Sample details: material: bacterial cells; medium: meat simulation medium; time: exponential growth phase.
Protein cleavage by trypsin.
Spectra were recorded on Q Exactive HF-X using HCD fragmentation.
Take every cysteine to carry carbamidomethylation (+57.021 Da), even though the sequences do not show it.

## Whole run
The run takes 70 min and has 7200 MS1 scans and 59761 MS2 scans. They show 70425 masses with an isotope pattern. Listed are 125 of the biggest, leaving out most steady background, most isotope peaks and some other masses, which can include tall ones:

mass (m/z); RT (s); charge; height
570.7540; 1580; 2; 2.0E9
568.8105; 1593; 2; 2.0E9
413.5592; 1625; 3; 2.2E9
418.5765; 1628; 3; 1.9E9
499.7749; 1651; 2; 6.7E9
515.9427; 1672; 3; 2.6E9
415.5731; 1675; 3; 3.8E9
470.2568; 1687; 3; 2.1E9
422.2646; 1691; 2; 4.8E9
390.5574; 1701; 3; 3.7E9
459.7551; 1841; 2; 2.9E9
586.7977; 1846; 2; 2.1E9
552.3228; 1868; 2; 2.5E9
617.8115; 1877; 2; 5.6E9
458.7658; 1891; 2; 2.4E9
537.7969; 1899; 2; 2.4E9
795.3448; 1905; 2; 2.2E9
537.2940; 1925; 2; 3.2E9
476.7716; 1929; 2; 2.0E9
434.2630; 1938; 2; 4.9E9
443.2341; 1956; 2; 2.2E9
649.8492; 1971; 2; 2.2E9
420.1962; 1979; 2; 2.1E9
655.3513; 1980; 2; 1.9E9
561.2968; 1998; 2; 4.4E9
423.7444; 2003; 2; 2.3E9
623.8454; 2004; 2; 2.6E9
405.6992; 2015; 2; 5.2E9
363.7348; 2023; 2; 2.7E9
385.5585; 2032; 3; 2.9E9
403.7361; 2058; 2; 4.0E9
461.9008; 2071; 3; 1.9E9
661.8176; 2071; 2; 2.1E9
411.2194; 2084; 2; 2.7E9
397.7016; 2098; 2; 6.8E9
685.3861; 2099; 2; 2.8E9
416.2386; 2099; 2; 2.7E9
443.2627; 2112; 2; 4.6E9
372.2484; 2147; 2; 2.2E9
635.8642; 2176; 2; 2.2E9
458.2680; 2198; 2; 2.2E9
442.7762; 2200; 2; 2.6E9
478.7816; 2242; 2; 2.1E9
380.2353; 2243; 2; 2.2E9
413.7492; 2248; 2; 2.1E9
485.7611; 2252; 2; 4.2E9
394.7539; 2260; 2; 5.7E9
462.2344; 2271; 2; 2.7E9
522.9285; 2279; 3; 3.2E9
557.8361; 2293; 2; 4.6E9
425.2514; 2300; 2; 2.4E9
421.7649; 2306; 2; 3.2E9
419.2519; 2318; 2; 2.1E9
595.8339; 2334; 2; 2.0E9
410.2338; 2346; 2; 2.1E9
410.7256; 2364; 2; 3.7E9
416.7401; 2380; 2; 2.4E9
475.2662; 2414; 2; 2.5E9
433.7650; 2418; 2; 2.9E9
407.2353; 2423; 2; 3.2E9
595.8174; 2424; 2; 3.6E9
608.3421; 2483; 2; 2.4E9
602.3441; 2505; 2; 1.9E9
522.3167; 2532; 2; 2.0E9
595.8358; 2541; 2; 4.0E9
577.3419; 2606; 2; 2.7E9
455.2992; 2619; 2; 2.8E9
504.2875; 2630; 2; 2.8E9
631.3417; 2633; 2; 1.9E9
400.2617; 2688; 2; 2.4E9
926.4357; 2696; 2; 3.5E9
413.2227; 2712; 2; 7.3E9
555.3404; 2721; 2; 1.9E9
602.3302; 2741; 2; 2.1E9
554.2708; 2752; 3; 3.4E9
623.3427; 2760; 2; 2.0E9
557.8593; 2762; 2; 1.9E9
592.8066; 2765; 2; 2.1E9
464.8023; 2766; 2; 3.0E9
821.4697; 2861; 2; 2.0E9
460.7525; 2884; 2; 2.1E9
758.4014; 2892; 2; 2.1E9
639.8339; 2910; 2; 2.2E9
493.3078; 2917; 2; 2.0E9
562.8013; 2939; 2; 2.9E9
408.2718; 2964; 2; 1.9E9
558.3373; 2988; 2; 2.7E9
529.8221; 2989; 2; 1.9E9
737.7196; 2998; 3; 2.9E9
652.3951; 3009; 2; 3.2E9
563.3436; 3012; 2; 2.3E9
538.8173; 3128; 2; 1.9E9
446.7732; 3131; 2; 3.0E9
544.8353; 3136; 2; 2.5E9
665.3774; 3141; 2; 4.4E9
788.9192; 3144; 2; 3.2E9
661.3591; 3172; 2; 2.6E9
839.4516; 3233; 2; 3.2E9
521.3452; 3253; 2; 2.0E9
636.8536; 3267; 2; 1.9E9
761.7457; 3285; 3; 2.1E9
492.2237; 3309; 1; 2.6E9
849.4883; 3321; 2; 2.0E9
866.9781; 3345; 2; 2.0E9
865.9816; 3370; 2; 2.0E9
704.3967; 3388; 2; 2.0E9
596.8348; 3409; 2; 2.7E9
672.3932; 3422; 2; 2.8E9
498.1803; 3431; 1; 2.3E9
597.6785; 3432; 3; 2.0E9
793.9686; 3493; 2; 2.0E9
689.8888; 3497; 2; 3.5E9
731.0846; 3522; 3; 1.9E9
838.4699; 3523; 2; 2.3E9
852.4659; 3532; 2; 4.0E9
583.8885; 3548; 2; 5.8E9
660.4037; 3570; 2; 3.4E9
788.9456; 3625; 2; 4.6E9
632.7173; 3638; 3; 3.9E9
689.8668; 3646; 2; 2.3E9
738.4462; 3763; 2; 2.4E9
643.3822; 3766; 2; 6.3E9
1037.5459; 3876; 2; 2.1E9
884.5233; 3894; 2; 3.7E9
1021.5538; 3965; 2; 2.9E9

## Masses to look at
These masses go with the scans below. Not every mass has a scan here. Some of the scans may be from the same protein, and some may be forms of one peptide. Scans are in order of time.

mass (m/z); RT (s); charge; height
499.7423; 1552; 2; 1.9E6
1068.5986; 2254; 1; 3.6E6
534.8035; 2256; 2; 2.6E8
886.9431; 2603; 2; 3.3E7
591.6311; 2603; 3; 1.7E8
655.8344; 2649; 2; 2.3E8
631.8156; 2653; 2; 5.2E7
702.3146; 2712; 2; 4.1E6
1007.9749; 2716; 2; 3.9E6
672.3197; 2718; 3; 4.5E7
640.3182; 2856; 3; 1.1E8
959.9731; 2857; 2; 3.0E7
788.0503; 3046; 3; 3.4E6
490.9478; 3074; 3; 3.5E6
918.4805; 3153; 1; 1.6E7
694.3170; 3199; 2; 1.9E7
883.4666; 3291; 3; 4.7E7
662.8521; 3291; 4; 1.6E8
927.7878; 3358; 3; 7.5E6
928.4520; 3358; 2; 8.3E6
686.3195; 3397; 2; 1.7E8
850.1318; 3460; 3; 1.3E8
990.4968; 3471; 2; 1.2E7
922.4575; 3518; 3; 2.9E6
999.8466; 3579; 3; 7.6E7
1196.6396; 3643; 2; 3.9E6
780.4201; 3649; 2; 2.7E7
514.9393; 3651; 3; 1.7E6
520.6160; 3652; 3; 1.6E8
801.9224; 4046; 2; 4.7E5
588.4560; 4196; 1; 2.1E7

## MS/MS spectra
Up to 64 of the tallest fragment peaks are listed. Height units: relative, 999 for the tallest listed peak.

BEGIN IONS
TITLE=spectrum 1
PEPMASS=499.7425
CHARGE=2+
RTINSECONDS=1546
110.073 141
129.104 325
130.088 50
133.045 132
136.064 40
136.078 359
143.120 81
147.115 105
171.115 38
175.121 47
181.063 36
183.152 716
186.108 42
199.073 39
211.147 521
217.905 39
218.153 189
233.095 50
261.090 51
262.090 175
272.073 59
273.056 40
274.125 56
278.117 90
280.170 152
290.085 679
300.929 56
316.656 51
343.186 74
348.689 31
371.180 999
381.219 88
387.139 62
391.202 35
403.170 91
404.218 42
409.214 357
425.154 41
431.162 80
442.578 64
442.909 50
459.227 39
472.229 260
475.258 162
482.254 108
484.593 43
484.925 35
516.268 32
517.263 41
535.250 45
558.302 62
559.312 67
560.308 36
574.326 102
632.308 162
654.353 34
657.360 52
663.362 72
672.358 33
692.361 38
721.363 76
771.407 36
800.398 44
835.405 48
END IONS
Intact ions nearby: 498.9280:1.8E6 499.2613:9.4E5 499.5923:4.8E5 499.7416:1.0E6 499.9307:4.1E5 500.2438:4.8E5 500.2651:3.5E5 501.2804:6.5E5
Fragment assignments:
136.08 immonium Y
129.10 y1-H2O
218.15 y2
475.26 y5
147.12 y1
574.33 y6
278.12 b2
721.36 y7
657.36 y7-CH4SO
261.09 b2-NH3
130.09 y1-NH3
835.41 y8
404.22 y4
425.15 b3
771.41 y8-CH4SO
Assignment: YNM[Oxidation]VAADAK
Chance of being right: 99%
Source protein: Dipeptidase PepV (CNY62_01645, A0A1D2LZC5)

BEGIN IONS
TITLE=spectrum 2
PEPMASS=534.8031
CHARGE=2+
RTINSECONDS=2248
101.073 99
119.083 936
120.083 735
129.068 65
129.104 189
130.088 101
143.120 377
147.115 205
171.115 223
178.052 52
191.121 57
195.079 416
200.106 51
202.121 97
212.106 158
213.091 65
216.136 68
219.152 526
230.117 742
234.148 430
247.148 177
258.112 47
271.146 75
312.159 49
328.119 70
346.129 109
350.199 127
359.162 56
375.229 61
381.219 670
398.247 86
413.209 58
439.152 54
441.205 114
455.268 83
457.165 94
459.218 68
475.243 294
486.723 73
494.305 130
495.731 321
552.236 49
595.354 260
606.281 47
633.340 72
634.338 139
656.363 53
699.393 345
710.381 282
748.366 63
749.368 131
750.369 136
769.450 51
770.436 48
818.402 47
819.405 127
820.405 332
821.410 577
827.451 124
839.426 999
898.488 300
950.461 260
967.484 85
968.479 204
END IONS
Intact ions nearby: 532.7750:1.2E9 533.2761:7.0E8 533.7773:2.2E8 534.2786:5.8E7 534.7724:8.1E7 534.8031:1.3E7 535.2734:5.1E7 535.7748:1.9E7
Fragment assignments:
120.08 immonium F
381.22 y4-NH3
143.12 a2
699.39 y7
898.49 y10
171.12 b2
147.12 y1
129.10 y1-H2O
212.11 GPG internal
350.20 y7^2
827.45 y9
130.09 y1-NH3
398.25 y4
455.27 y5
200.11 AGA internal
770.44 y8
Assignment: AVAGAPFGPGPK
Chance of being right: 99%
Source protein: Dipeptidase PepV (CNY62_01645, A0A1D2LZC5)
Likely interfering peptide: TQEDTIFSK, 2+, precursor 534.77. Ions: b2 230.12, y2 234.15, b3 359.16, y4 494.31, y5 595.35, y6 710.38, y7 839.43, y8 967.48

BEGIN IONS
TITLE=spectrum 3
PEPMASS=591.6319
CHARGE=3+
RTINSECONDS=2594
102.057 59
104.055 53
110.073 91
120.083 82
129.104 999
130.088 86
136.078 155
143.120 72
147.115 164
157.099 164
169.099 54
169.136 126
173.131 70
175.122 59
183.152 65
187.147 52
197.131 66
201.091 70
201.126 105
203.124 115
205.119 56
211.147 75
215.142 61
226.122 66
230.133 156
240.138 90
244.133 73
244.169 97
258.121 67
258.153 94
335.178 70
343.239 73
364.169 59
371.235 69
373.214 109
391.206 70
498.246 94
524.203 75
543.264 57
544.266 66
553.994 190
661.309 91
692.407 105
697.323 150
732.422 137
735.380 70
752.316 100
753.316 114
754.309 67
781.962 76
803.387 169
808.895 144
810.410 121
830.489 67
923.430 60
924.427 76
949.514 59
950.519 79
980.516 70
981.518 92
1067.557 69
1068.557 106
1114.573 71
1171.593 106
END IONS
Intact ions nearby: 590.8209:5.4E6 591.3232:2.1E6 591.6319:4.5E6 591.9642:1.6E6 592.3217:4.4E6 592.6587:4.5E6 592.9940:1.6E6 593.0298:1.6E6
Fragment assignments:
129.10 a2
803.39 y7
157.10 b2
147.12 y1
136.08 immonium Y
808.90 y15^2
1171.59 y11
498.25 y4
661.31 y5
130.09 y1-NH3
244.13 b3
1114.57 y10
335.18 y3
226.12 b3-H2O
104.06 immonium M
Assignment: GVSDDKGPTIAAYYGMK
Chance of being right: 99%
Source protein: Dipeptidase PepV (CNY62_01645, A0A1D2LZC5)

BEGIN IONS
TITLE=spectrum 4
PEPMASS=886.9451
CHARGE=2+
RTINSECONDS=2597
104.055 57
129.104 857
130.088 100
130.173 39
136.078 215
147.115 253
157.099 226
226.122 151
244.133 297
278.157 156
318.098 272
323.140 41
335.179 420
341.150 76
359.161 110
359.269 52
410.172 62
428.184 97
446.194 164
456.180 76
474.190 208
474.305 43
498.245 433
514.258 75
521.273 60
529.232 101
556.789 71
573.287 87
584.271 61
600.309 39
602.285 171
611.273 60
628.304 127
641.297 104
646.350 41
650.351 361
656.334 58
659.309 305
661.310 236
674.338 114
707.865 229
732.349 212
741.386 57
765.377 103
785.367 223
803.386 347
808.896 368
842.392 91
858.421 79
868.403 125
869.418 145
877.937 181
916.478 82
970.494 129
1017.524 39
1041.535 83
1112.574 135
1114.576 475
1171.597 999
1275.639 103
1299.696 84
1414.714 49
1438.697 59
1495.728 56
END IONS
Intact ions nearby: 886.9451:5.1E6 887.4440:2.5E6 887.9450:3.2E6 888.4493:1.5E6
The same neutral mass as scan 3, at another charge and at about the same time. Shared peaks include that scan's y1, y3, y4, y5, y7, y10, y11 and y15^2.
Fragment assignments:
1171.60 y11
129.10 a2
1114.58 y10
498.25 y4
335.18 y3
808.90 y15^2
650.35 y12^2
803.39 y7
659.31 b7
244.13 b3
318.10 SDD internal
147.12 y1
661.31 y5
707.87 y13^2
157.10 b2
136.08 immonium Y
732.35 y6
474.19 b5
877.94 precursor-H2O^2
602.29 b6
446.19 a5
278.16 y2
226.12 b3-H2O
1112.57 b12
970.49 b10
359.16 b4
641.30 b7-H2O
1275.64 b13
765.38 y14^2
130.09 y1-NH3
1299.70 y12
1041.54 b11
916.48 y8
341.15 b4-H2O
456.18 b5-H2O
556.79 b12^2
584.27 b6-H2O
521.27 b11^2
1438.70 b14
104.06 immonium M
1495.73 b15
1414.71 y13
1017.52 y9
Assignment: GVSDDKGPTIAAYYGMK
Chance of being right: 99%
Source protein: Dipeptidase PepV (CNY62_01645, A0A1D2LZC5)

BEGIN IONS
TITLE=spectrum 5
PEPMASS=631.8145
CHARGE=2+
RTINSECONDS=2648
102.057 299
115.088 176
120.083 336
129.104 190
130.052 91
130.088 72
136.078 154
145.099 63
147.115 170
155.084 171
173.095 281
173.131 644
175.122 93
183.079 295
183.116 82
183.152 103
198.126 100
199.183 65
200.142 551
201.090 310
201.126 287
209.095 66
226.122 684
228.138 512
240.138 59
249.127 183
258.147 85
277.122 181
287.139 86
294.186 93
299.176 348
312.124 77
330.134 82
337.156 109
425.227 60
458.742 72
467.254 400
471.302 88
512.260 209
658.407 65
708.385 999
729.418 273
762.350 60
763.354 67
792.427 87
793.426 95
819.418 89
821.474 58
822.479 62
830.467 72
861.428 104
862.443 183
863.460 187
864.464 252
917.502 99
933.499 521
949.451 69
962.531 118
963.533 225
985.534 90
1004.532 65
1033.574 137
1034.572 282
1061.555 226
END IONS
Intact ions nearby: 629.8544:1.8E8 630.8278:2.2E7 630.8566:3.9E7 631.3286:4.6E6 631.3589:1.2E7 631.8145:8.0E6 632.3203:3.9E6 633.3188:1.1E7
Fragment assignments:
708.39 y6
933.50 y8
467.25 y8^2
120.08 immonium F
201.09 b2
102.06 a1
183.08 b2-H2O
173.10 a2
512.26 y4
129.10 y1-H2O
147.12 y1
294.19 y2
819.42 y7-NH3
330.13 b3
312.12 b3-H2O
458.74 y8-NH3^2
130.09 y1-NH3
425.23 y3
Assignment: EAEPQPVSMFK
Chance of being right: 99%
Source protein: ABC transporter substrate-binding protein (CNY62_11230, A0A1D2KW31)

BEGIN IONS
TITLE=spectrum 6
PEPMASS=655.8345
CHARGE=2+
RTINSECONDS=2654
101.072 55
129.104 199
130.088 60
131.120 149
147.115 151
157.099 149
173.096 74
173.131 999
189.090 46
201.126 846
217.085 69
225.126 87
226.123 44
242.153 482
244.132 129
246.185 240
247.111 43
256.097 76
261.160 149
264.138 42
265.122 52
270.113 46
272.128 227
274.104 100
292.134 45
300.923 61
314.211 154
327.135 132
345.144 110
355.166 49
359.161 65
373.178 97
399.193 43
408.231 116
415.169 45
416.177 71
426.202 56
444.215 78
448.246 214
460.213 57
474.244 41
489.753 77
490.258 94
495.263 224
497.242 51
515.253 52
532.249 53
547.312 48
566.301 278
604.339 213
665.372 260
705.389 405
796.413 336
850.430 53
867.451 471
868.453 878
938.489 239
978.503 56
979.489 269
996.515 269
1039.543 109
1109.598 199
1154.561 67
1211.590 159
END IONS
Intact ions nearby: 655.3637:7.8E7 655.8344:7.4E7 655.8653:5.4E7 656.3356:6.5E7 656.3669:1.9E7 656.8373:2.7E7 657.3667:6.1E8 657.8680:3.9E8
Fragment assignments:
867.45 y8
796.41 y7
566.30 y5
665.37 y6
938.49 y9
272.13 b3
495.26 y4
129.10 a2
1211.59 y12
147.12 y1
157.10 b2
261.16 y2
244.13 a3
408.23 y3
345.14 GDTA internal
1039.54 y10
373.18 b4
444.22 b5
1154.56 y11
359.16 DTAA internal
130.09 y1-NH3
426.20 b5-H2O
850.43 y8-NH3
515.25 b6
497.24 b6-H2O
355.17 b4-H2O
Assignment: VGDTAAMVASFNK
Chance of being right: 99%
Source protein: Dipeptidase PepV (CNY62_01645, A0A1D2LZC5)

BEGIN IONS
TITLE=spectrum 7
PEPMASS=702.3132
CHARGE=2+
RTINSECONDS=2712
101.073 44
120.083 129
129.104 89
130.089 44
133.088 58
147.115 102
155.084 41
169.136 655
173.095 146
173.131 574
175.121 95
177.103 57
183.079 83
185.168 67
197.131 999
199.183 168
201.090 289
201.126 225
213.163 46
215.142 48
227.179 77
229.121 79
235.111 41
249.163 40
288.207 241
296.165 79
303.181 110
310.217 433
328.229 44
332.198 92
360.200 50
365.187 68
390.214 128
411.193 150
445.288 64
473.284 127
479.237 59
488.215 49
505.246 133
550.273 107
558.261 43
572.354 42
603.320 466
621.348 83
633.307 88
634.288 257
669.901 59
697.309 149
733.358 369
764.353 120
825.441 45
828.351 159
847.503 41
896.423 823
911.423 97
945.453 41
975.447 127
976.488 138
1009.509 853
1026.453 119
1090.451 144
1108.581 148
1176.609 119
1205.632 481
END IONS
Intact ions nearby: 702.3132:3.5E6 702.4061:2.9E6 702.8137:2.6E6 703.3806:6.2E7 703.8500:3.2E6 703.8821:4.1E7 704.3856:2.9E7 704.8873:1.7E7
Fragment assignments:
201.09 b2
828.35 y7
411.19 b4-H2O
697.31 y6
173.10 a2
1090.45 y9
120.08 immonium F
764.35 y7-CH4SO
1026.45 y9-CH4SO
550.27 y5
147.12 y1
911.42 y8-CH4SO
332.20 y3
129.10 y1-H2O
633.31 y6-CH4SO
183.08 b2-H2O
296.17 b3-H2O
479.24 y4
488.22 y8^2
101.07 immonium Q
130.09 y1-NH3
558.26 b5-H2O
Assignment: EALDFMM[Oxidation]AM[Oxidation]GQK
Chance of being right: 95%
Source protein: Dipeptidase PepV (CNY62_01645, A0A1D2LZC5)

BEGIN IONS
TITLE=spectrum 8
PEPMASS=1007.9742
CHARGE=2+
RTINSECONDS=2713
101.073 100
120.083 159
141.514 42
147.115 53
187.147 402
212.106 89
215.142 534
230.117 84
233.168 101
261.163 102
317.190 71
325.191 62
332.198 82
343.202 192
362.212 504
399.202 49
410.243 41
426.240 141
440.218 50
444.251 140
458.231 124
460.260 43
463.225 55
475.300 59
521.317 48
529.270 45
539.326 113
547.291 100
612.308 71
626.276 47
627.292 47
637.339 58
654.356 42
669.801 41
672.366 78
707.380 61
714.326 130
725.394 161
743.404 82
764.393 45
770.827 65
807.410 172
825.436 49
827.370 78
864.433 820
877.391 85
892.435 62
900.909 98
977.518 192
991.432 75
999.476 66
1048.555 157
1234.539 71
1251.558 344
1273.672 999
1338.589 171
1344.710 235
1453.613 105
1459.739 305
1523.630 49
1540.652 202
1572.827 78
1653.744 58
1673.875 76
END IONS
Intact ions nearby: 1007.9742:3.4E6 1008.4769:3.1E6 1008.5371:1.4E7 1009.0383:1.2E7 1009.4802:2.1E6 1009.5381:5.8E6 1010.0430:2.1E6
Fragment assignments:
215.14 b2
362.21 b3
187.15 a2
1251.56 y10
1540.65 y13
1338.59 y11
120.08 immonium F
714.33 y6
1453.61 y12
900.91 y15^2
877.39 y7
827.37 y14^2
991.43 y8
1234.54 y10-NH3
770.83 y13^2
475.30 b4
1653.74 y14
463.23 FLSD internal
147.12 y1
1523.63 y13-NH3
399.20 y3
626.28 y10^2
627.29 y5
764.39 b7
669.80 y11^2
Assignment: TLFLSDSPYNYSNNHDK
Chance of being right: 99%
Source protein: ABC transporter substrate-binding protein (CNY62_11230, A0A1D2KW31)
Likely interfering peptide: TIQTLDAPQAIGPYSQGQK, 2+, precursor 1008.54. Ions: y3 332.20, b3 343.20, b4 444.25, y4 460.26, y5 547.29, b6 672.37, b7 743.40, y7 807.41, y8 864.43, y9 977.52, y10 1048.56, y12 1273.67, y13 1344.71, y14 1459.74, y15 1572.83, y16 1673.88

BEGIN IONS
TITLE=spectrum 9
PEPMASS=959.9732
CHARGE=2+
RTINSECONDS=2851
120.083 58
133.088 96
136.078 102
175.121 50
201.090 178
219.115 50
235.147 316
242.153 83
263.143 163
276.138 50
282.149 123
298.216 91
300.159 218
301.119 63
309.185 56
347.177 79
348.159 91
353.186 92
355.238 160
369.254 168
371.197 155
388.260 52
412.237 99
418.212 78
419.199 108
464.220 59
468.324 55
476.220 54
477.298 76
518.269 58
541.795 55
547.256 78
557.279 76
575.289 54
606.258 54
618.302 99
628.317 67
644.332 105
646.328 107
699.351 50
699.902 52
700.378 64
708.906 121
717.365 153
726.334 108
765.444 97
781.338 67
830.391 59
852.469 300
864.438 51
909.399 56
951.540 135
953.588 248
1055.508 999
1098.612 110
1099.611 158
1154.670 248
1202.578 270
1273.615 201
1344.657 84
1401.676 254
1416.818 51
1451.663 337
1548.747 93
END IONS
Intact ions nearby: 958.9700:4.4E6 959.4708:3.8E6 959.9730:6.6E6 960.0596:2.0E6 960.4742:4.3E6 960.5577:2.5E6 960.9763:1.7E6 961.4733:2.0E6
Fragment assignments:
1055.51 y10
1202.58 y11
1401.68 y14
300.16 b3
1273.62 y12
201.09 b2
371.20 b4
717.37 b8
282.15 b3-H2O
646.33 b7
644.33 y5
412.24 y3
1548.75 y15
353.19 b4-H2O
1344.66 y13
242.15 AVA internal
347.18 AFGA internal
557.28 b6-H2O
628.32 b7-H2O
830.39 y7
518.27 b5
120.08 immonium F
575.29 b6
864.44 b9
219.12 AF internal
699.35 b8-H2O
276.14 AFG internal
Assignment: EAVAFGAAFPGAADTMHQK
Chance of being right: 99%
Source protein: Dipeptidase PepV (CNY62_01645, A0A1D2LZC5)
Likely interfering peptide: LIAAVPSVDTSVCSQESR, 2+, precursor 960.00. Ions: y1 175.12, b3 298.22, b4 369.25, b5 468.32, y13 1451.66

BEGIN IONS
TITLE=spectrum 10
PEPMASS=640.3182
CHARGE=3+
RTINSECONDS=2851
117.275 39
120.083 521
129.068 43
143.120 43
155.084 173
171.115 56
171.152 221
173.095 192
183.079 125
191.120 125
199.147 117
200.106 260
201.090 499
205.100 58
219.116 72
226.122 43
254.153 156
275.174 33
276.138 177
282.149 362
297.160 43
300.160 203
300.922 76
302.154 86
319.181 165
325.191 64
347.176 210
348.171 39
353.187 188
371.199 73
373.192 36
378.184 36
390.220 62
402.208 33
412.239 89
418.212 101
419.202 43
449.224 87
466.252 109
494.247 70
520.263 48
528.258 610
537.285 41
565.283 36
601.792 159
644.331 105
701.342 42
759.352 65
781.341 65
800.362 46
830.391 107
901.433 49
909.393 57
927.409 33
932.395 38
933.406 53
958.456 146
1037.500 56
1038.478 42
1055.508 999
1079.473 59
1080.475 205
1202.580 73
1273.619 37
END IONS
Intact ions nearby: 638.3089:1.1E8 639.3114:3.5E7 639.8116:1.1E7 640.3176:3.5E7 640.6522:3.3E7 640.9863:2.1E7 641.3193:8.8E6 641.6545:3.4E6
Same neutral mass as scan 9, in a different charge state and at about the same time. Recurring here: scan 9's b3, b4, y3, y5, y7, y10, y11 and y12.
Fragment assignments:
1055.51 y10
528.26 y10^2
120.08 immonium F
201.09 b2
282.15 b3-H2O
200.11 GAA internal
347.18 AFGA internal
300.16 b3
173.10 a2
353.19 b4-H2O
276.14 AFG internal
155.08 PG internal
601.79 y11^2
958.46 y9
183.08 b2-H2O
191.12 AF-CO internal
830.39 y7
644.33 y5
412.24 y3
302.15 FPG internal
371.20 b4
1202.58 y11
219.12 AF internal
759.35 y6
205.10 FG internal
171.12 AV internal
1037.50 y10-H2O
901.43 y8
129.07 GA internal
297.16 PGAA internal
226.12 PGA internal
143.12 AV-CO internal
701.34 y14^2
1038.48 y10-NH3
1273.62 y12
373.19 AFPG internal
275.17 y2
Assignment: EAVAFGAAFPGAADTMHQK
Chance of being right: 99%
Source protein: Dipeptidase PepV (CNY62_01645, A0A1D2LZC5)

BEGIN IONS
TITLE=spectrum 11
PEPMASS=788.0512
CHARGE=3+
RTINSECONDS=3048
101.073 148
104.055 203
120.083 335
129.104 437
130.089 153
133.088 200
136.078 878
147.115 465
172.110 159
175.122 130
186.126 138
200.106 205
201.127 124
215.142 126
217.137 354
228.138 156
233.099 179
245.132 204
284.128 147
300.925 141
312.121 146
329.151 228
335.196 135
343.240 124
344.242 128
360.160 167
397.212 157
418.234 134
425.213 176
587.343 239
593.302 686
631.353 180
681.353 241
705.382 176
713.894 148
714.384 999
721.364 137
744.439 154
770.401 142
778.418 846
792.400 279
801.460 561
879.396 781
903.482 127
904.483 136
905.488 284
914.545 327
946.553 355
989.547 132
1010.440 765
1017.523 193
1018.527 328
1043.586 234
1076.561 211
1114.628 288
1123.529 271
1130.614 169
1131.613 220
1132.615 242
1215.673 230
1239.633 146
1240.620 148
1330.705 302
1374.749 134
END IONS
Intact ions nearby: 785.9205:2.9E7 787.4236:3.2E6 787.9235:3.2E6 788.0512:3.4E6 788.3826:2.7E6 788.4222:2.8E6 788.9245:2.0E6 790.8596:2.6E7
Fragment assignments:
136.08 immonium Y
879.40 y8
1010.44 y9
593.30 y5
147.12 y1
129.10 y1-H2O
905.49 b8
792.40 b7
1123.53 y10
1076.56 b10
104.06 immonium M
130.09 y1-NH3
284.13 PDA internal
721.36 b6
Assignment: NKDYSIAINGYIMGNDPDAYK
Chance of being right: 90%
Source protein: ABC transporter substrate-binding protein (CNY62_11230, A0A1D2KW31)

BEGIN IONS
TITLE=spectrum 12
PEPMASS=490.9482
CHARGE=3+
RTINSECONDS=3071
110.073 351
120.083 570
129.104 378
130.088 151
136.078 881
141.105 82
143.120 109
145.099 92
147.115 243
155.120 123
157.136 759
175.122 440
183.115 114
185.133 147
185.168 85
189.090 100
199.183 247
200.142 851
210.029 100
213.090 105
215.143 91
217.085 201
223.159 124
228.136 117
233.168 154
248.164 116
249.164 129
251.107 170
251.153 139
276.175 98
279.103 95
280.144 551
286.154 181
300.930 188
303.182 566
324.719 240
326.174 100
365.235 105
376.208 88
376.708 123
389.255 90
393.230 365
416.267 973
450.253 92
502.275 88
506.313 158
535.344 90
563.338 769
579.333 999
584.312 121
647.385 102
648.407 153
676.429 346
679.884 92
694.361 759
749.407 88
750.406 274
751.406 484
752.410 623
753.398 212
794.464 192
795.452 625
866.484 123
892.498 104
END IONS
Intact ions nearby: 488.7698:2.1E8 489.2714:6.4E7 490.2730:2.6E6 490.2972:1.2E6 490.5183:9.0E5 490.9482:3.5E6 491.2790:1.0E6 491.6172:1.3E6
Fragment assignments:
579.33 y4
416.27 y3
136.08 immonium Y
563.34 b6
694.36 y5
303.18 y2
280.14 b3
175.12 y1
393.23 b4
110.07 immonium H
676.43 b7
217.09 TD internal
286.15 y2-NH3
251.11 DY-CO internal
506.31 b5
251.15 HI internal
223.16 HI-CO internal
365.24 a4
892.50 b9
189.09 TD-CO internal
279.10 DY internal
215.14 LT internal
535.34 a6
Assignment: AAHILGLTDYLQR
Chance of being right: 99%
Source protein: ABC transporter ATP-binding protein (CNY62_08125, A0A1D2LW25)

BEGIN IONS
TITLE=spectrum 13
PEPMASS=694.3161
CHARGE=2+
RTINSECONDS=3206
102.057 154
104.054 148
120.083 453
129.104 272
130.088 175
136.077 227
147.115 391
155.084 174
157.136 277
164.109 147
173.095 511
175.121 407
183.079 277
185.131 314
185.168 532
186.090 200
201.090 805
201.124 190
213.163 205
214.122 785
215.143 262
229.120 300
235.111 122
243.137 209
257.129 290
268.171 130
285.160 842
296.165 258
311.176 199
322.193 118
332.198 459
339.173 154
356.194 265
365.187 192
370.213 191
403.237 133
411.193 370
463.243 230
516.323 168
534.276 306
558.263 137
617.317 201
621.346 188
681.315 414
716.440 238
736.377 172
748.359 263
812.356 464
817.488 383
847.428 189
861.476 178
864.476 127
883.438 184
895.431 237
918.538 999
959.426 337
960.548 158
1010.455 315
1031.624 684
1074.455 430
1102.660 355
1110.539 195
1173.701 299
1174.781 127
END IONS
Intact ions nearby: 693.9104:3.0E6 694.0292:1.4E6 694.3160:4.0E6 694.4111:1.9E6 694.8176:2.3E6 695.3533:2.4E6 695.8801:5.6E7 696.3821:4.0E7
Compared with scan 7, the neutral mass is about 15.99 Da lighter. Shared peaks include that scan's b2, y1 and y3. Shifted by that mass: scan 7's y4 to 463.24, y5 to 534.28, y6 to 681.32, y7 to 812.36, y9 to 1074.46.
Fragment assignments:
201.09 b2
173.10 a2
812.36 y7
332.20 y3
120.08 immonium F
1074.46 y9
681.32 y6
147.12 y1
411.19 b4-H2O
959.43 y8
1010.46 y9-CH4SO
534.28 y5
183.08 b2-H2O
129.10 y1-H2O
748.36 y7-CH4SO
296.17 b3-H2O
895.43 y8-CH4SO
463.24 y4
617.32 y6-CH4SO
130.09 y1-NH3
102.06 a1
104.05 immonium M
558.26 b5-H2O
Assignment: EALDFMM[Oxidation]AMGQK
Chance of being right: 98%
Source protein: Dipeptidase PepV (CNY62_01645, A0A1D2LZC5)
Likely interfering peptide: VNAALTTSILIDR, 2+, precursor 693.91. Ions: y1 175.12, b2 214.12, b3 285.16, b4 356.19, y3 403.24, y4 516.32, y6 716.44, y7 817.49, y8 918.54, y9 1031.62, y10 1102.66, y11 1173.70

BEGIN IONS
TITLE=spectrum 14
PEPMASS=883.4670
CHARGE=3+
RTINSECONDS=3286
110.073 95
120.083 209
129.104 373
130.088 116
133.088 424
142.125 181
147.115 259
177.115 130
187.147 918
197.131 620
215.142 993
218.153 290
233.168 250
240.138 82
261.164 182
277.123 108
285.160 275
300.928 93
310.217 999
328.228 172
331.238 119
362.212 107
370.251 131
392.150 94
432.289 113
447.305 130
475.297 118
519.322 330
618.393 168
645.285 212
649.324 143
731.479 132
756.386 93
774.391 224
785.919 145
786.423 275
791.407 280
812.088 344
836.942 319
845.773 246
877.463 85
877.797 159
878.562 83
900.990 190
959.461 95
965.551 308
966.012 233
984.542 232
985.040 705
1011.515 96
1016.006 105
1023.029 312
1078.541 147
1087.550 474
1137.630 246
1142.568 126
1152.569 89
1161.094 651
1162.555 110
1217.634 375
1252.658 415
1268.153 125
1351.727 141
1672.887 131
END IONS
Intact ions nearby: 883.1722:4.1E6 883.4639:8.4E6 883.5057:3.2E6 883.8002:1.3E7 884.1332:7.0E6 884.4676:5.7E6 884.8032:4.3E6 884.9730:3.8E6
Fragment assignments:
310.22 b3-H2O
215.14 b2
187.15 a2
1161.09 y21^2
197.13 b2-H2O
1087.55 y20^2
1252.66 y12
1217.63 y22^2
129.10 y1-H2O
812.09 y22^3
519.32 y5
836.94 y16^2
1023.03 y19^2
218.15 y2
147.12 y1
233.17 LF-CO internal
1137.63 y11
845.77 y23^3
774.39 y21^3
120.08 immonium F
900.99 y17^2
261.16 LF internal
328.23 b3
618.39 y6
877.80 precursor-NH3^3
1078.54 y20-H2O^2
1351.73 y13
731.48 y7
1672.89 y16
447.31 a4
1268.15 y23^2
331.24 y3
475.30 b4
130.09 y1-NH3
432.29 y4
277.12 FE internal
362.21 TLF internal
1016.01 b18^2
959.46 b17^2
110.07 immonium H
392.15 FED internal
756.39 b13^2
1152.57 y21-NH3^2
877.46 precursor-H2O^3
Assignment: ITLFEDEKPSHVDGDSFLVSTLAK
Chance of being right: 99%
Source protein: Dipeptidase PepV (CNY62_01645, A0A1D2LZC5)

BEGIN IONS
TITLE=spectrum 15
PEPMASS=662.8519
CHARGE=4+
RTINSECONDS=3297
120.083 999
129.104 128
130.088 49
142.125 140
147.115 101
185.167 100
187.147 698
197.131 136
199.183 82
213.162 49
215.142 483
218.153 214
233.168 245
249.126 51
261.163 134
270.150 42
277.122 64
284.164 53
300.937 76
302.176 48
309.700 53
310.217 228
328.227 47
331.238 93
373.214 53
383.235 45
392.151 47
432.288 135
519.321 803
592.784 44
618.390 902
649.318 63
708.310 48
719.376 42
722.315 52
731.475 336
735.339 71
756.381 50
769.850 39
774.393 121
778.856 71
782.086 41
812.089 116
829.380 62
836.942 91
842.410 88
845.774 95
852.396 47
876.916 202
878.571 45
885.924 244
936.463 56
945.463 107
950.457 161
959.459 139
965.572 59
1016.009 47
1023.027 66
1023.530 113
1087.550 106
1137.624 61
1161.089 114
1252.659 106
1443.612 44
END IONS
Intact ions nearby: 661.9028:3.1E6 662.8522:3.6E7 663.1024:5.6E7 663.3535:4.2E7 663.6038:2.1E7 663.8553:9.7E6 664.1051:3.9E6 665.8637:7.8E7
Same neutral mass as scan 14, at another charge and at about the same time. The peaks in common include scan 14's y12, y16^2, y19^2, y20^2, y21^2, y21^3, y22^3 and y23^3.
Fragment assignments:
120.08 immonium F
618.39 y6
519.32 y5
187.15 a2
215.14 b2
731.48 y7
233.17 LF-CO internal
885.92 b16^2
310.22 b3-H2O
218.15 y2
876.92 b16-H2O^2
950.46 b17-H2O^2
959.46 b17^2
197.13 b2-H2O
432.29 y4
261.16 LF internal
129.10 y1-H2O
774.39 y21^3
812.09 y22^3
1161.09 y21^2
1023.53 y19^2 iso1
1087.55 y20^2
1252.66 y12
147.12 y1
185.17 LV-CO internal
845.77 y23^3
331.24 y3
836.94 y16^2
842.41 b15^2
1023.03 y19^2
277.12 FE internal
1137.62 y11
965.57 y9
284.16 STL-H2O internal
373.21 STLA internal
309.70 y6^2
249.13 FE-CO internal
756.38 b13^2
130.09 y1-NH3
213.16 LV internal
302.18 STL internal
328.23 b3
1016.01 b18^2
392.15 FED internal
719.38 b6
Assignment: ITLFEDEKPSHVDGDSFLVSTLAK
Chance of being right: 99%
Source protein: Dipeptidase PepV (CNY62_01645, A0A1D2LZC5)

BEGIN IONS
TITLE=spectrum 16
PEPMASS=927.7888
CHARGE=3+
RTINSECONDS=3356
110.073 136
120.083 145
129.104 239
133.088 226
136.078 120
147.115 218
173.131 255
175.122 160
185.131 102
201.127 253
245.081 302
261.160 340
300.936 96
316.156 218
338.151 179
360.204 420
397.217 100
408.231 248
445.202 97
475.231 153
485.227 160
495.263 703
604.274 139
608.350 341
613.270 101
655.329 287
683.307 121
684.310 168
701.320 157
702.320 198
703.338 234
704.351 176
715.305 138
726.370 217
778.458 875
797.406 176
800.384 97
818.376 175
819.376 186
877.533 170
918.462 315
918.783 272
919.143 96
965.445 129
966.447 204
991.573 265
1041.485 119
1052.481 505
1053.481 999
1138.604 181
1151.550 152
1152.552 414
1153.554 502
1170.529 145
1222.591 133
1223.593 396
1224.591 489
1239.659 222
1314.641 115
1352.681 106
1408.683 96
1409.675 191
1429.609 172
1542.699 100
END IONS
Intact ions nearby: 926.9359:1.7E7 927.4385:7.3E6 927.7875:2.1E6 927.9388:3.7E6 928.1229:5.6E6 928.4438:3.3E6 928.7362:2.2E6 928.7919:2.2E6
Fragment assignments:
778.46 y7
495.26 y4
608.35 y5
261.16 y2
655.33 b6
991.57 y9
408.23 y3
129.10 y1-H2O
1239.66 y11
147.12 y1
726.37 b7
1138.60 y10
338.15 b3
797.41 b8
1429.61 b14
877.53 y8
485.23 b4
120.08 immonium F
1170.53 b11
715.31 b14^2
110.07 immonium H
1041.49 b10
1542.70 b15
Assignment: AEHFGIAAEDESGDLTM[Oxidation]NVGLLSFNK
Chance of being right: 99%
Source protein: Dipeptidase PepV (CNY62_01645, A0A1D2LZC5)
Likely interfering peptide: SLDEGQAVSFDVEDGQR, 2+, precursor 926.43. Ions: y1 175.12, b2 201.13, b3 316.16, y3 360.20, b4 445.20, y4 475.23, y5 604.27, b7 701.32, y7 818.38, y8 965.45, y9 1052.48, y10 1151.55, y11 1222.59

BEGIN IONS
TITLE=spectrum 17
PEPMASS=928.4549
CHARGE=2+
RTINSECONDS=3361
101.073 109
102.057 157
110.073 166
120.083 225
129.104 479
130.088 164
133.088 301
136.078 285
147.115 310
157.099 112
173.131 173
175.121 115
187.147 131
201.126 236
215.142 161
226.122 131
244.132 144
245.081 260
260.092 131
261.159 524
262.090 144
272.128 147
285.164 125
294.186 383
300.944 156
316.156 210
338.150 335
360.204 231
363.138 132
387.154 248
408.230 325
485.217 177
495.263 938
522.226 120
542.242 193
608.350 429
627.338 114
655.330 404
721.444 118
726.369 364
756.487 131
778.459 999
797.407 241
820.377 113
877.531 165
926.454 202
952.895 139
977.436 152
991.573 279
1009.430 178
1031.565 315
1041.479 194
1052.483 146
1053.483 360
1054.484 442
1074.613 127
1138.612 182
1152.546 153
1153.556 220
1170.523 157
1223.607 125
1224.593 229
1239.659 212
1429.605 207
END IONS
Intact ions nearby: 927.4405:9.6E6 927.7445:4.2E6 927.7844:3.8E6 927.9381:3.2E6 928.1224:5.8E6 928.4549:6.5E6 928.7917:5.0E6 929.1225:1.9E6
Relative to scan 16, this peptide measures about 925.45 Da lighter. The peaks in common include scan 16's y3, y4, y5, y7, y8, y9, y10 and y11. Shifted by that mass: scan 16's b11 to 245.08 (b2 here).
Fragment assignments:
778.46 y7
495.26 y4
261.16 y2
129.10 y1-H2O
608.35 y5
408.23 y3
147.12 y1
991.57 y9
245.08 b2
797.41 y15-H2O^2
120.08 immonium F
1239.66 y11
1138.61 y10
877.53 y8
130.09 y1-NH3
102.06 immonium E
244.13 y2-NH3
363.14 TM[Oxidation]N internal
260.09 SGD internal
1074.61 y10-CH4SO
721.44 y6
Assignment: DESGDLTM[Oxidation]NVGLLSFNK
Chance of being right: 99%
Source protein: Dipeptidase PepV (CNY62_01645, A0A1D2LZC5)

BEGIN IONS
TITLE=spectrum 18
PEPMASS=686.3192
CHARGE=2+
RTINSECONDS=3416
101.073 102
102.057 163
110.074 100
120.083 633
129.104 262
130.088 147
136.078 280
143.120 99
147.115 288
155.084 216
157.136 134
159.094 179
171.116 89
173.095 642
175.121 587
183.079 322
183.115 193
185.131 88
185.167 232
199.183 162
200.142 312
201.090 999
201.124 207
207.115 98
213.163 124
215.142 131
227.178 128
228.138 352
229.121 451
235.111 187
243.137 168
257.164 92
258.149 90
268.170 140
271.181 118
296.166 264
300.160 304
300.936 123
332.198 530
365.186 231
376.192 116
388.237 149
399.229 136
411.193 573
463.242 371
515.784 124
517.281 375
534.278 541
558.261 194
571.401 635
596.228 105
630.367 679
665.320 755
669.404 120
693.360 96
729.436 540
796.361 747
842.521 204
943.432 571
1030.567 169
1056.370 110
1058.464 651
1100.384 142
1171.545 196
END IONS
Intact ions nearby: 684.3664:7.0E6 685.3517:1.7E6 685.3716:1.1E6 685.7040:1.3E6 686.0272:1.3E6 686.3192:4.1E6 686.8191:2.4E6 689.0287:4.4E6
Relative to scan 13, this peptide measures about 15.99 Da lighter. Recurring here: that scan's b2, y1, y3, y4 and y5. Shifted by that mass: scan 13's y6 to 665.32, y7 to 796.36, y8 to 943.43, y9 to 1058.46.
Fragment assignments:
201.09 b2
665.32 y6
796.36 y7
1058.46 y9
173.10 a2
120.08 immonium F
411.19 b4-H2O
943.43 y8
534.28 y5
332.20 y3
229.12 LD internal
463.24 y4
183.08 b2-H2O
300.16 ALD internal
147.12 y1
296.17 b3-H2O
129.10 y1-H2O
1171.55 y10
558.26 b5-H2O
102.06 a1
130.09 y1-NH3
157.14 AL-CO internal
376.19 LDF internal
101.07 immonium Q
257.16 y2-H2O
258.15 y2-NH3
185.13 AL internal
Assignment: EALDFMMAMGQK
Chance of being right: 99%
Source protein: Dipeptidase PepV (CNY62_01645, A0A1D2LZC5)

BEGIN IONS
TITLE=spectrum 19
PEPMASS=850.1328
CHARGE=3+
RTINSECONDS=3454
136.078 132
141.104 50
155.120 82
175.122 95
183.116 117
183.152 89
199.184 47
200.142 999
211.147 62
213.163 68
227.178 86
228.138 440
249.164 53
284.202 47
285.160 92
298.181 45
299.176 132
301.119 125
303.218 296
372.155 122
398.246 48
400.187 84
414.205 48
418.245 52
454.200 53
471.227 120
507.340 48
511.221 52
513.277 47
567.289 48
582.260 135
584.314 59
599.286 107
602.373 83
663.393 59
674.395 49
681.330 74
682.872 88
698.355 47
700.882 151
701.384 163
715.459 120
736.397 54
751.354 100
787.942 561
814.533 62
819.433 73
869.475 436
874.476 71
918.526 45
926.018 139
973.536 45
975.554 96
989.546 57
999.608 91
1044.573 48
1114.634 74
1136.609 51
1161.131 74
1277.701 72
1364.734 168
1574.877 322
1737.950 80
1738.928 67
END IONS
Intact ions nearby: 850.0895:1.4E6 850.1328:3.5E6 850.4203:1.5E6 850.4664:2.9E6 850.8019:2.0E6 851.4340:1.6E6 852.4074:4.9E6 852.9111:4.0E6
Fragment assignments:
200.14 a2
787.94 y14^2
228.14 b2
869.48 y15^2
1574.88 y14
303.22 y2
1364.73 y12
926.02 y16^2
582.26 b6-NH3
299.18 b3
136.08 immonium Y
301.12 ADN internal
372.16 ADNA internal
715.46 y6
599.29 b6
975.55 y17^2
175.12 y1
285.16 NAV internal
999.61 y9
183.15 PI-CO internal
682.87 y12^2
400.19 DNAV internal
602.37 y5
1737.95 y15
1161.13 y21^2
681.33 b7-NH3
1114.63 y10
1277.70 y11
213.16 VI internal
814.53 y7
211.15 PI internal
418.25 y3
511.22 b5-NH3
398.25 NAVI internal
414.21 b4
284.20 AVI internal
698.36 b7
298.18 PIS internal
Assignment: NIADNAVIYPISYDNAVLALDKR
Chance of being right: 99%
Source protein: ABC transporter substrate-binding protein (CNY62_11230, A0A1D2KW31)

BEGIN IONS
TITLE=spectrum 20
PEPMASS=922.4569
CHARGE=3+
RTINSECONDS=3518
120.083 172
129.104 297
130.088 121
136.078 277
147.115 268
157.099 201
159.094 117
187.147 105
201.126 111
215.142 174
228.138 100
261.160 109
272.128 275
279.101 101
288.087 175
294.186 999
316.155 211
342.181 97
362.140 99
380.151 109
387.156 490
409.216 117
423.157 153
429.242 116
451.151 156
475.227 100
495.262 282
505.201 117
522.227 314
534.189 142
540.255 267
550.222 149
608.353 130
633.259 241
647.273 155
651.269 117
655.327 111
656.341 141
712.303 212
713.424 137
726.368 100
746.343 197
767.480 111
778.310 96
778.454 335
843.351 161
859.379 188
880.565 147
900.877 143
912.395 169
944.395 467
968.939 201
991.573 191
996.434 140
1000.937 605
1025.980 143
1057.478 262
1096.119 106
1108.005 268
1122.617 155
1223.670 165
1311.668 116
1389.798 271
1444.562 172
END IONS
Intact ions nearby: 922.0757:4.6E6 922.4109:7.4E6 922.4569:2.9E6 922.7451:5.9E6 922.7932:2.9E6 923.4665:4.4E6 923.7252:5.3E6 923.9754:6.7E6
Relative to scan 16, this peptide measures about 16.00 Da lighter. The peaks in common include scan 16's b6, b7, y1, y2, y4, y5, y7 and y9. Moved by the same mass: scan 16's y10 to 1122.62, y11 to 1223.67.
Fragment assignments:
778.45 y7
129.10 y1-H2O
495.26 y4
147.12 y1
991.57 y9
120.08 immonium F
1223.67 y11
1122.62 y10
608.35 y5
130.09 y1-NH3
655.33 b6
261.16 y2
726.37 b7
Assignment: AEHFGIAAEDESGDLTMNVGLLSFNK
Chance of being right: 90%
Source protein: Dipeptidase PepV (CNY62_01645, A0A1D2LZC5)

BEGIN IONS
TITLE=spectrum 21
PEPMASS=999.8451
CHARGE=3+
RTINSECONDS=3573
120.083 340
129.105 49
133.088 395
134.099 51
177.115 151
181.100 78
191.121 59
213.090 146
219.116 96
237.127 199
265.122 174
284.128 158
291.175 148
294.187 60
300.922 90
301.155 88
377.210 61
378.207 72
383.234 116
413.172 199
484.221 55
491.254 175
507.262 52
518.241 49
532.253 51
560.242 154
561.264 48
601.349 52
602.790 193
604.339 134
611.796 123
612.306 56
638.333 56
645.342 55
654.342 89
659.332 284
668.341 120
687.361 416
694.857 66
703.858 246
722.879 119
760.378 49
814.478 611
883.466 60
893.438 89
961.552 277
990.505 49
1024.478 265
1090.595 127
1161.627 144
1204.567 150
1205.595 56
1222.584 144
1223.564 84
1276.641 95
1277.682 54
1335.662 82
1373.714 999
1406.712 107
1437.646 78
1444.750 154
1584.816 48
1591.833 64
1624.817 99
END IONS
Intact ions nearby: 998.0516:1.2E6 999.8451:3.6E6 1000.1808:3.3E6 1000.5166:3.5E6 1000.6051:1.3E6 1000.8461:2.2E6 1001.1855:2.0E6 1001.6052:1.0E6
Fragment assignments:
1373.71 y12
814.48 y7
687.36 y12^2
120.08 immonium F
659.33 b11-H2O^2
961.55 y8
1024.48 b8
703.86 b12^2
237.13 a2
413.17 PDAE internal
602.79 b10-H2O^2
491.25 y4
265.12 b2
284.13 APD internal
560.24 PDAEF internal
1444.75 y13
1204.57 b10-H2O
213.09 PD internal
1161.63 y10
1222.58 b10
604.34 y5
1090.60 y9
611.80 b10^2
668.34 b11^2
722.88 y13^2
383.23 PTIA internal
1406.71 b12
1624.82 b14
219.12 AF internal
893.44 b7
1335.66 b11
378.21 b3
694.86 b12-H2O^2
1591.83 y14
377.21 y3
191.12 AF-CO internal
129.11 y1-H2O
Assignment: TYLEKEEMPTIAFAPDAEFPIINTEK
Chance of being right: 99%
Source protein: Dipeptidase PepV (CNY62_01645, A0A1D2LZC5)

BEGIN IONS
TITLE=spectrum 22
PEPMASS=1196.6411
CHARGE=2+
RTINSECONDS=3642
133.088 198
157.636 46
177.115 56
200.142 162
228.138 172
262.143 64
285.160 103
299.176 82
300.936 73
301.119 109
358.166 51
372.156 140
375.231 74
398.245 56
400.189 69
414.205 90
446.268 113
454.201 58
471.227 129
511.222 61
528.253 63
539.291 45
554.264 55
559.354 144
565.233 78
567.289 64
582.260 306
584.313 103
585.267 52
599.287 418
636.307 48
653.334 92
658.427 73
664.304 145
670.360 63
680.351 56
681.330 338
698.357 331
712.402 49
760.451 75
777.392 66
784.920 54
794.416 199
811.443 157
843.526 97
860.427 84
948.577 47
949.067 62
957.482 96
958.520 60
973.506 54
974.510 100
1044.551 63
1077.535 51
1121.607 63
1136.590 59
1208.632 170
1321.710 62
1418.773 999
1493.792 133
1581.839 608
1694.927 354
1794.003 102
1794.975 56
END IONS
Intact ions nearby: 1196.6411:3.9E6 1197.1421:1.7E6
Relative to scan 19, this peptide measures about 156.11 Da lighter. The peaks in common include that scan's b2, b3, b4, b6 and b7. Shifted by that mass: that scan's y3 to 262.14 (y2 here), y5 to 446.27 (y4 here), y6 to 559.35 (y5 here), y7 to 658.43 (y6 here), y11 to 1121.61 (y10 here).
Fragment assignments:
1418.77 y13
1581.84 y14
599.29 b6
1694.93 y15
681.33 b7-NH3
698.36 b7
582.26 b6-NH3
794.42 b8-NH3
228.14 b2
1208.63 y11
200.14 a2
811.44 b8
559.35 y5
372.16 ADNA internal
446.27 y4
301.12 ADN internal
285.16 NAV internal
1794.00 y16
974.51 b9
957.48 b9-NH3
414.21 b4
299.18 b3
375.23 y3
658.43 y6
400.19 DNAV internal
262.14 y2
528.25 b5
670.36 a7
1121.61 y10
1321.71 y12
511.22 b5-NH3
398.25 NAVI internal
680.35 b7-H2O
Assignment: NIADNAVIYPISYDNAVLALDK
Chance of being right: 99%
Source protein: ABC transporter substrate-binding protein (CNY62_11230, A0A1D2KW31)

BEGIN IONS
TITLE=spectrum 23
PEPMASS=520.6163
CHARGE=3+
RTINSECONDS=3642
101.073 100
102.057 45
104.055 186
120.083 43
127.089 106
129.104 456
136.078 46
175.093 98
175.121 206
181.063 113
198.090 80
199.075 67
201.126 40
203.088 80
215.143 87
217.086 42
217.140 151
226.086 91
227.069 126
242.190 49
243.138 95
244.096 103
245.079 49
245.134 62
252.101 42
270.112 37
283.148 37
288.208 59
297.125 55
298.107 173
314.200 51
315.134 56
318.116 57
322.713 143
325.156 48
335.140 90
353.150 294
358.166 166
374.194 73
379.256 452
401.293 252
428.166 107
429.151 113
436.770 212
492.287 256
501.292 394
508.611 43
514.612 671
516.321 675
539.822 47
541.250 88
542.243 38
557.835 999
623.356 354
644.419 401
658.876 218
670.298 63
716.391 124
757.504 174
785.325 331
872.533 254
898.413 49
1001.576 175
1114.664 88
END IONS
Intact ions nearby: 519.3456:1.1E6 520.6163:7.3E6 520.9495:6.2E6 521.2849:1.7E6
Fragment assignments:
557.84 y9^2
516.32 y4
514.61 precursor-H2O^3
379.26 y6^2
644.42 y5
501.29 y8^2
623.36 y10^2
785.33 b7-H2O
492.29 y8-H2O^2
872.53 y7
401.29 y3
658.88 y11^2
436.77 y7^2
175.12 y1
104.06 immonium M
1001.58 y8
757.50 y6
298.11 b3-NH3
358.17 LED internal
217.14 ML-CO internal
322.71 y5^2
227.07 b2-NH3
716.39 y12^2
429.15 b4-NH3
428.17 b4-H2O
244.10 b2
101.07 a1
175.09 AM-CO internal
243.14 LE internal
226.09 b2-H2O
541.25 b5-H2O
1114.66 y9
215.14 LE-CO internal
203.09 AM internal
670.30 b6-H2O
245.13 ML internal
288.21 y2
318.12 DAM internal
315.13 b3
297.13 b3-H2O
314.20 y5-NH3^2
242.19 LK internal
245.08 ED internal
898.41 b8-H2O
102.06 immonium E
217.09 ED-CO internal
Assignment: QDAMLEDLKDLLR
Chance of being right: 99%
Source protein: Dipeptidase PepV (CNY62_01645, A0A1D2LZC5)

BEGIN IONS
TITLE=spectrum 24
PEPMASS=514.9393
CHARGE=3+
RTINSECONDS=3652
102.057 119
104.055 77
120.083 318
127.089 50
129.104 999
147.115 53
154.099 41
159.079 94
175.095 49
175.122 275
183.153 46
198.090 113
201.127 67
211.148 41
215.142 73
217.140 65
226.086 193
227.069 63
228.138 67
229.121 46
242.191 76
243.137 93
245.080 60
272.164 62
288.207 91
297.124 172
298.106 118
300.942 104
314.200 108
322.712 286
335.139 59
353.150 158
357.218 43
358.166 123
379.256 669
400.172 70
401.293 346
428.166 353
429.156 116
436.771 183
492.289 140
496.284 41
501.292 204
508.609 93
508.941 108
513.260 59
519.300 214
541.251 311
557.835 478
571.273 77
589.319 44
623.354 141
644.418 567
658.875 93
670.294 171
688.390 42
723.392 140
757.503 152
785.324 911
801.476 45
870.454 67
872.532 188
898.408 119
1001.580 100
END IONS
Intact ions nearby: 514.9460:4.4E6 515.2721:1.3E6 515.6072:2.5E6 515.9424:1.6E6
Relative to scan 23, this peptide measures about 17.03 Da lighter. Recurring here: that scan's y6^2, y7, y7^2, y8, y8^2, y9^2, y10^2 and y11^2. Shifted by that mass: scan 23's b2 to 227.07, b3 to 298.11.
Fragment assignments:
379.26 y6^2
644.42 y5
557.84 y9^2
401.29 y3
322.71 y5^2
175.12 y1
501.29 y8^2
872.53 y7
436.77 y7^2
757.50 y6
623.35 y10^2
492.29 y8-H2O^2
358.17 LED internal
102.06 immonium E
298.11 b3
314.20 y5-NH3^2
508.94 precursor-H2O^3
1001.58 y8
243.14 LE internal
658.88 y11^2
288.21 y2
104.06 immonium M
242.19 LK internal
215.14 LE-CO internal
201.13 DL-CO internal
227.07 b2
245.08 ED internal
229.12 DL internal
357.22 DLK internal
Assignment: [Gln->pyro-Glu]-QDAMLEDLKDLLR
Chance of being right: 99%
Source protein: Dipeptidase PepV (CNY62_01645, A0A1D2LZC5)

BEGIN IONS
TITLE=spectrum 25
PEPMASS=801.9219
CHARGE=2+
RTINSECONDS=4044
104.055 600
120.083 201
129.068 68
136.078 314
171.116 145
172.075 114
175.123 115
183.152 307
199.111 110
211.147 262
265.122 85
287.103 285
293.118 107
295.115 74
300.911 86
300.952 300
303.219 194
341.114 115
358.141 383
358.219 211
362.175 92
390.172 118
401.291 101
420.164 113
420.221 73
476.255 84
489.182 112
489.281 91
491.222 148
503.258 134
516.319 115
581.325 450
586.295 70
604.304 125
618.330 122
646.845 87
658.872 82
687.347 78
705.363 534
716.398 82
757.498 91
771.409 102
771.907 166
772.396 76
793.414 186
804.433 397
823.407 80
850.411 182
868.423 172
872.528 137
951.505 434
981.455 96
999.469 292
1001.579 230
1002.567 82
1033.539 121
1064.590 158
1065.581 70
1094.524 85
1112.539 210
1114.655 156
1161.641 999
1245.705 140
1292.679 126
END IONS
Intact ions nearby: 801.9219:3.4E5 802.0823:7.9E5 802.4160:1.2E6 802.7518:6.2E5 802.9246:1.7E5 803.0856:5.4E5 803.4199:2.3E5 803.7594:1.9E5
Relative to scan 23, this peptide measures about 43.00 Da heavier. The peaks in common include that scan's y3, y4, y6, y7, y8, y9, y11^2 and y12^2. Shifted by that mass: that scan's b2 to 287.10, b3 to 358.14.
Fragment assignments:
104.06 immonium M
358.14 b3
287.10 b2
1001.58 y8
793.41 precursor-NH3^2
1114.66 y9
1245.71 y10
872.53 y7
516.32 y4
341.11 b3-NH3
175.12 y1
172.08 b1
489.18 b4
401.29 y3
757.50 y6
716.40 y12^2
658.87 y11^2
Assignment: [Carbamyl]-QDAMLEDLKDLLR
Chance of being right: 90%
Source protein: Dipeptidase PepV (CNY62_01645, A0A1D2LZC5)

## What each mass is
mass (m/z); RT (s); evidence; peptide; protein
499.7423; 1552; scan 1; YNM[Oxidation]VAADAK; Dipeptidase PepV (A0A1D2LZC5)
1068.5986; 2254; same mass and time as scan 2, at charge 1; AVAGAPFGPGPK; Dipeptidase PepV (A0A1D2LZC5)
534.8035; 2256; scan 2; AVAGAPFGPGPK; Dipeptidase PepV (A0A1D2LZC5)
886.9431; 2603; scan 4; GVSDDKGPTIAAYYGMK; Dipeptidase PepV (A0A1D2LZC5)
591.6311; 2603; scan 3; GVSDDKGPTIAAYYGMK; Dipeptidase PepV (A0A1D2LZC5)
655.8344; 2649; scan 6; VGDTAAMVASFNK; Dipeptidase PepV (A0A1D2LZC5)
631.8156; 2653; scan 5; EAEPQPVSMFK; ABC transporter substrate-binding protein (A0A1D2KW31)
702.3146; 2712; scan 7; EALDFMM[Oxidation]AM[Oxidation]GQK; Dipeptidase PepV (A0A1D2LZC5)
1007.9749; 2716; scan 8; TLFLSDSPYNYSNNHDK; ABC transporter substrate-binding protein (A0A1D2KW31)
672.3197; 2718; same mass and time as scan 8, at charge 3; TLFLSDSPYNYSNNHDK; ABC transporter substrate-binding protein (A0A1D2KW31)
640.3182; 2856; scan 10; EAVAFGAAFPGAADTMHQK; Dipeptidase PepV (A0A1D2LZC5)
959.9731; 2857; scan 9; EAVAFGAAFPGAADTMHQK; Dipeptidase PepV (A0A1D2LZC5)
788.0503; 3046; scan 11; NKDYSIAINGYIMGNDPDAYK; ABC transporter substrate-binding protein (A0A1D2KW31)
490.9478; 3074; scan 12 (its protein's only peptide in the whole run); AAHILGLTDYLQR; ABC transporter ATP-binding protein (A0A1D2LW25) (rests on one peptide)
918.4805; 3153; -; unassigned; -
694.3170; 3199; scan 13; EALDFMM[Oxidation]AMGQK; Dipeptidase PepV (A0A1D2LZC5)
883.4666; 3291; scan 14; ITLFEDEKPSHVDGDSFLVSTLAK; Dipeptidase PepV (A0A1D2LZC5)
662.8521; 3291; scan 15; ITLFEDEKPSHVDGDSFLVSTLAK; Dipeptidase PepV (A0A1D2LZC5)
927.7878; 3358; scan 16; AEHFGIAAEDESGDLTM[Oxidation]NVGLLSFNK; Dipeptidase PepV (A0A1D2LZC5)
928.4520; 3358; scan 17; DESGDLTM[Oxidation]NVGLLSFNK; Dipeptidase PepV (A0A1D2LZC5)
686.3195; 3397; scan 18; EALDFMMAMGQK; Dipeptidase PepV (A0A1D2LZC5)
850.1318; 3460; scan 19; NIADNAVIYPISYDNAVLALDKR; ABC transporter substrate-binding protein (A0A1D2KW31)
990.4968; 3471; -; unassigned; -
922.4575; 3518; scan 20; AEHFGIAAEDESGDLTMNVGLLSFNK; Dipeptidase PepV (A0A1D2LZC5)
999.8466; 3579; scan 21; TYLEKEEMPTIAFAPDAEFPIINTEK; Dipeptidase PepV (A0A1D2LZC5)
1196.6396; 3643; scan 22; NIADNAVIYPISYDNAVLALDK; ABC transporter substrate-binding protein (A0A1D2KW31)
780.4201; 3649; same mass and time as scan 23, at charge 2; QDAMLEDLKDLLR; Dipeptidase PepV (A0A1D2LZC5)
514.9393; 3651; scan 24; [Gln->pyro-Glu]-QDAMLEDLKDLLR; Dipeptidase PepV (A0A1D2LZC5)
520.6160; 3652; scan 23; QDAMLEDLKDLLR; Dipeptidase PepV (A0A1D2LZC5)
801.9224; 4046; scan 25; [Carbamyl]-QDAMLEDLKDLLR; Dipeptidase PepV (A0A1D2LZC5)
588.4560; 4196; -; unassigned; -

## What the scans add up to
- Scans 1, 2, 3, 4, 6, 7, 9, 10, 13, 14, 15, 16, 17, 18, 20, 21, 23, 24 and 25: 11 peptides of Dipeptidase PepV (CNY62_01645, A0A1D2LZC5). These scans cover residues 14-26, 36-59, 116-132, 162-187, 218-226, 232-244, 316-341, 376-399 and 425-443 of its 468 residues.
- Scans 5, 8, 11, 19 and 22: 5 peptides of ABC transporter substrate-binding protein (CNY62_11230, A0A1D2KW31). These scans cover residues 412-449, 477-499 and 505-515 of its 524 residues.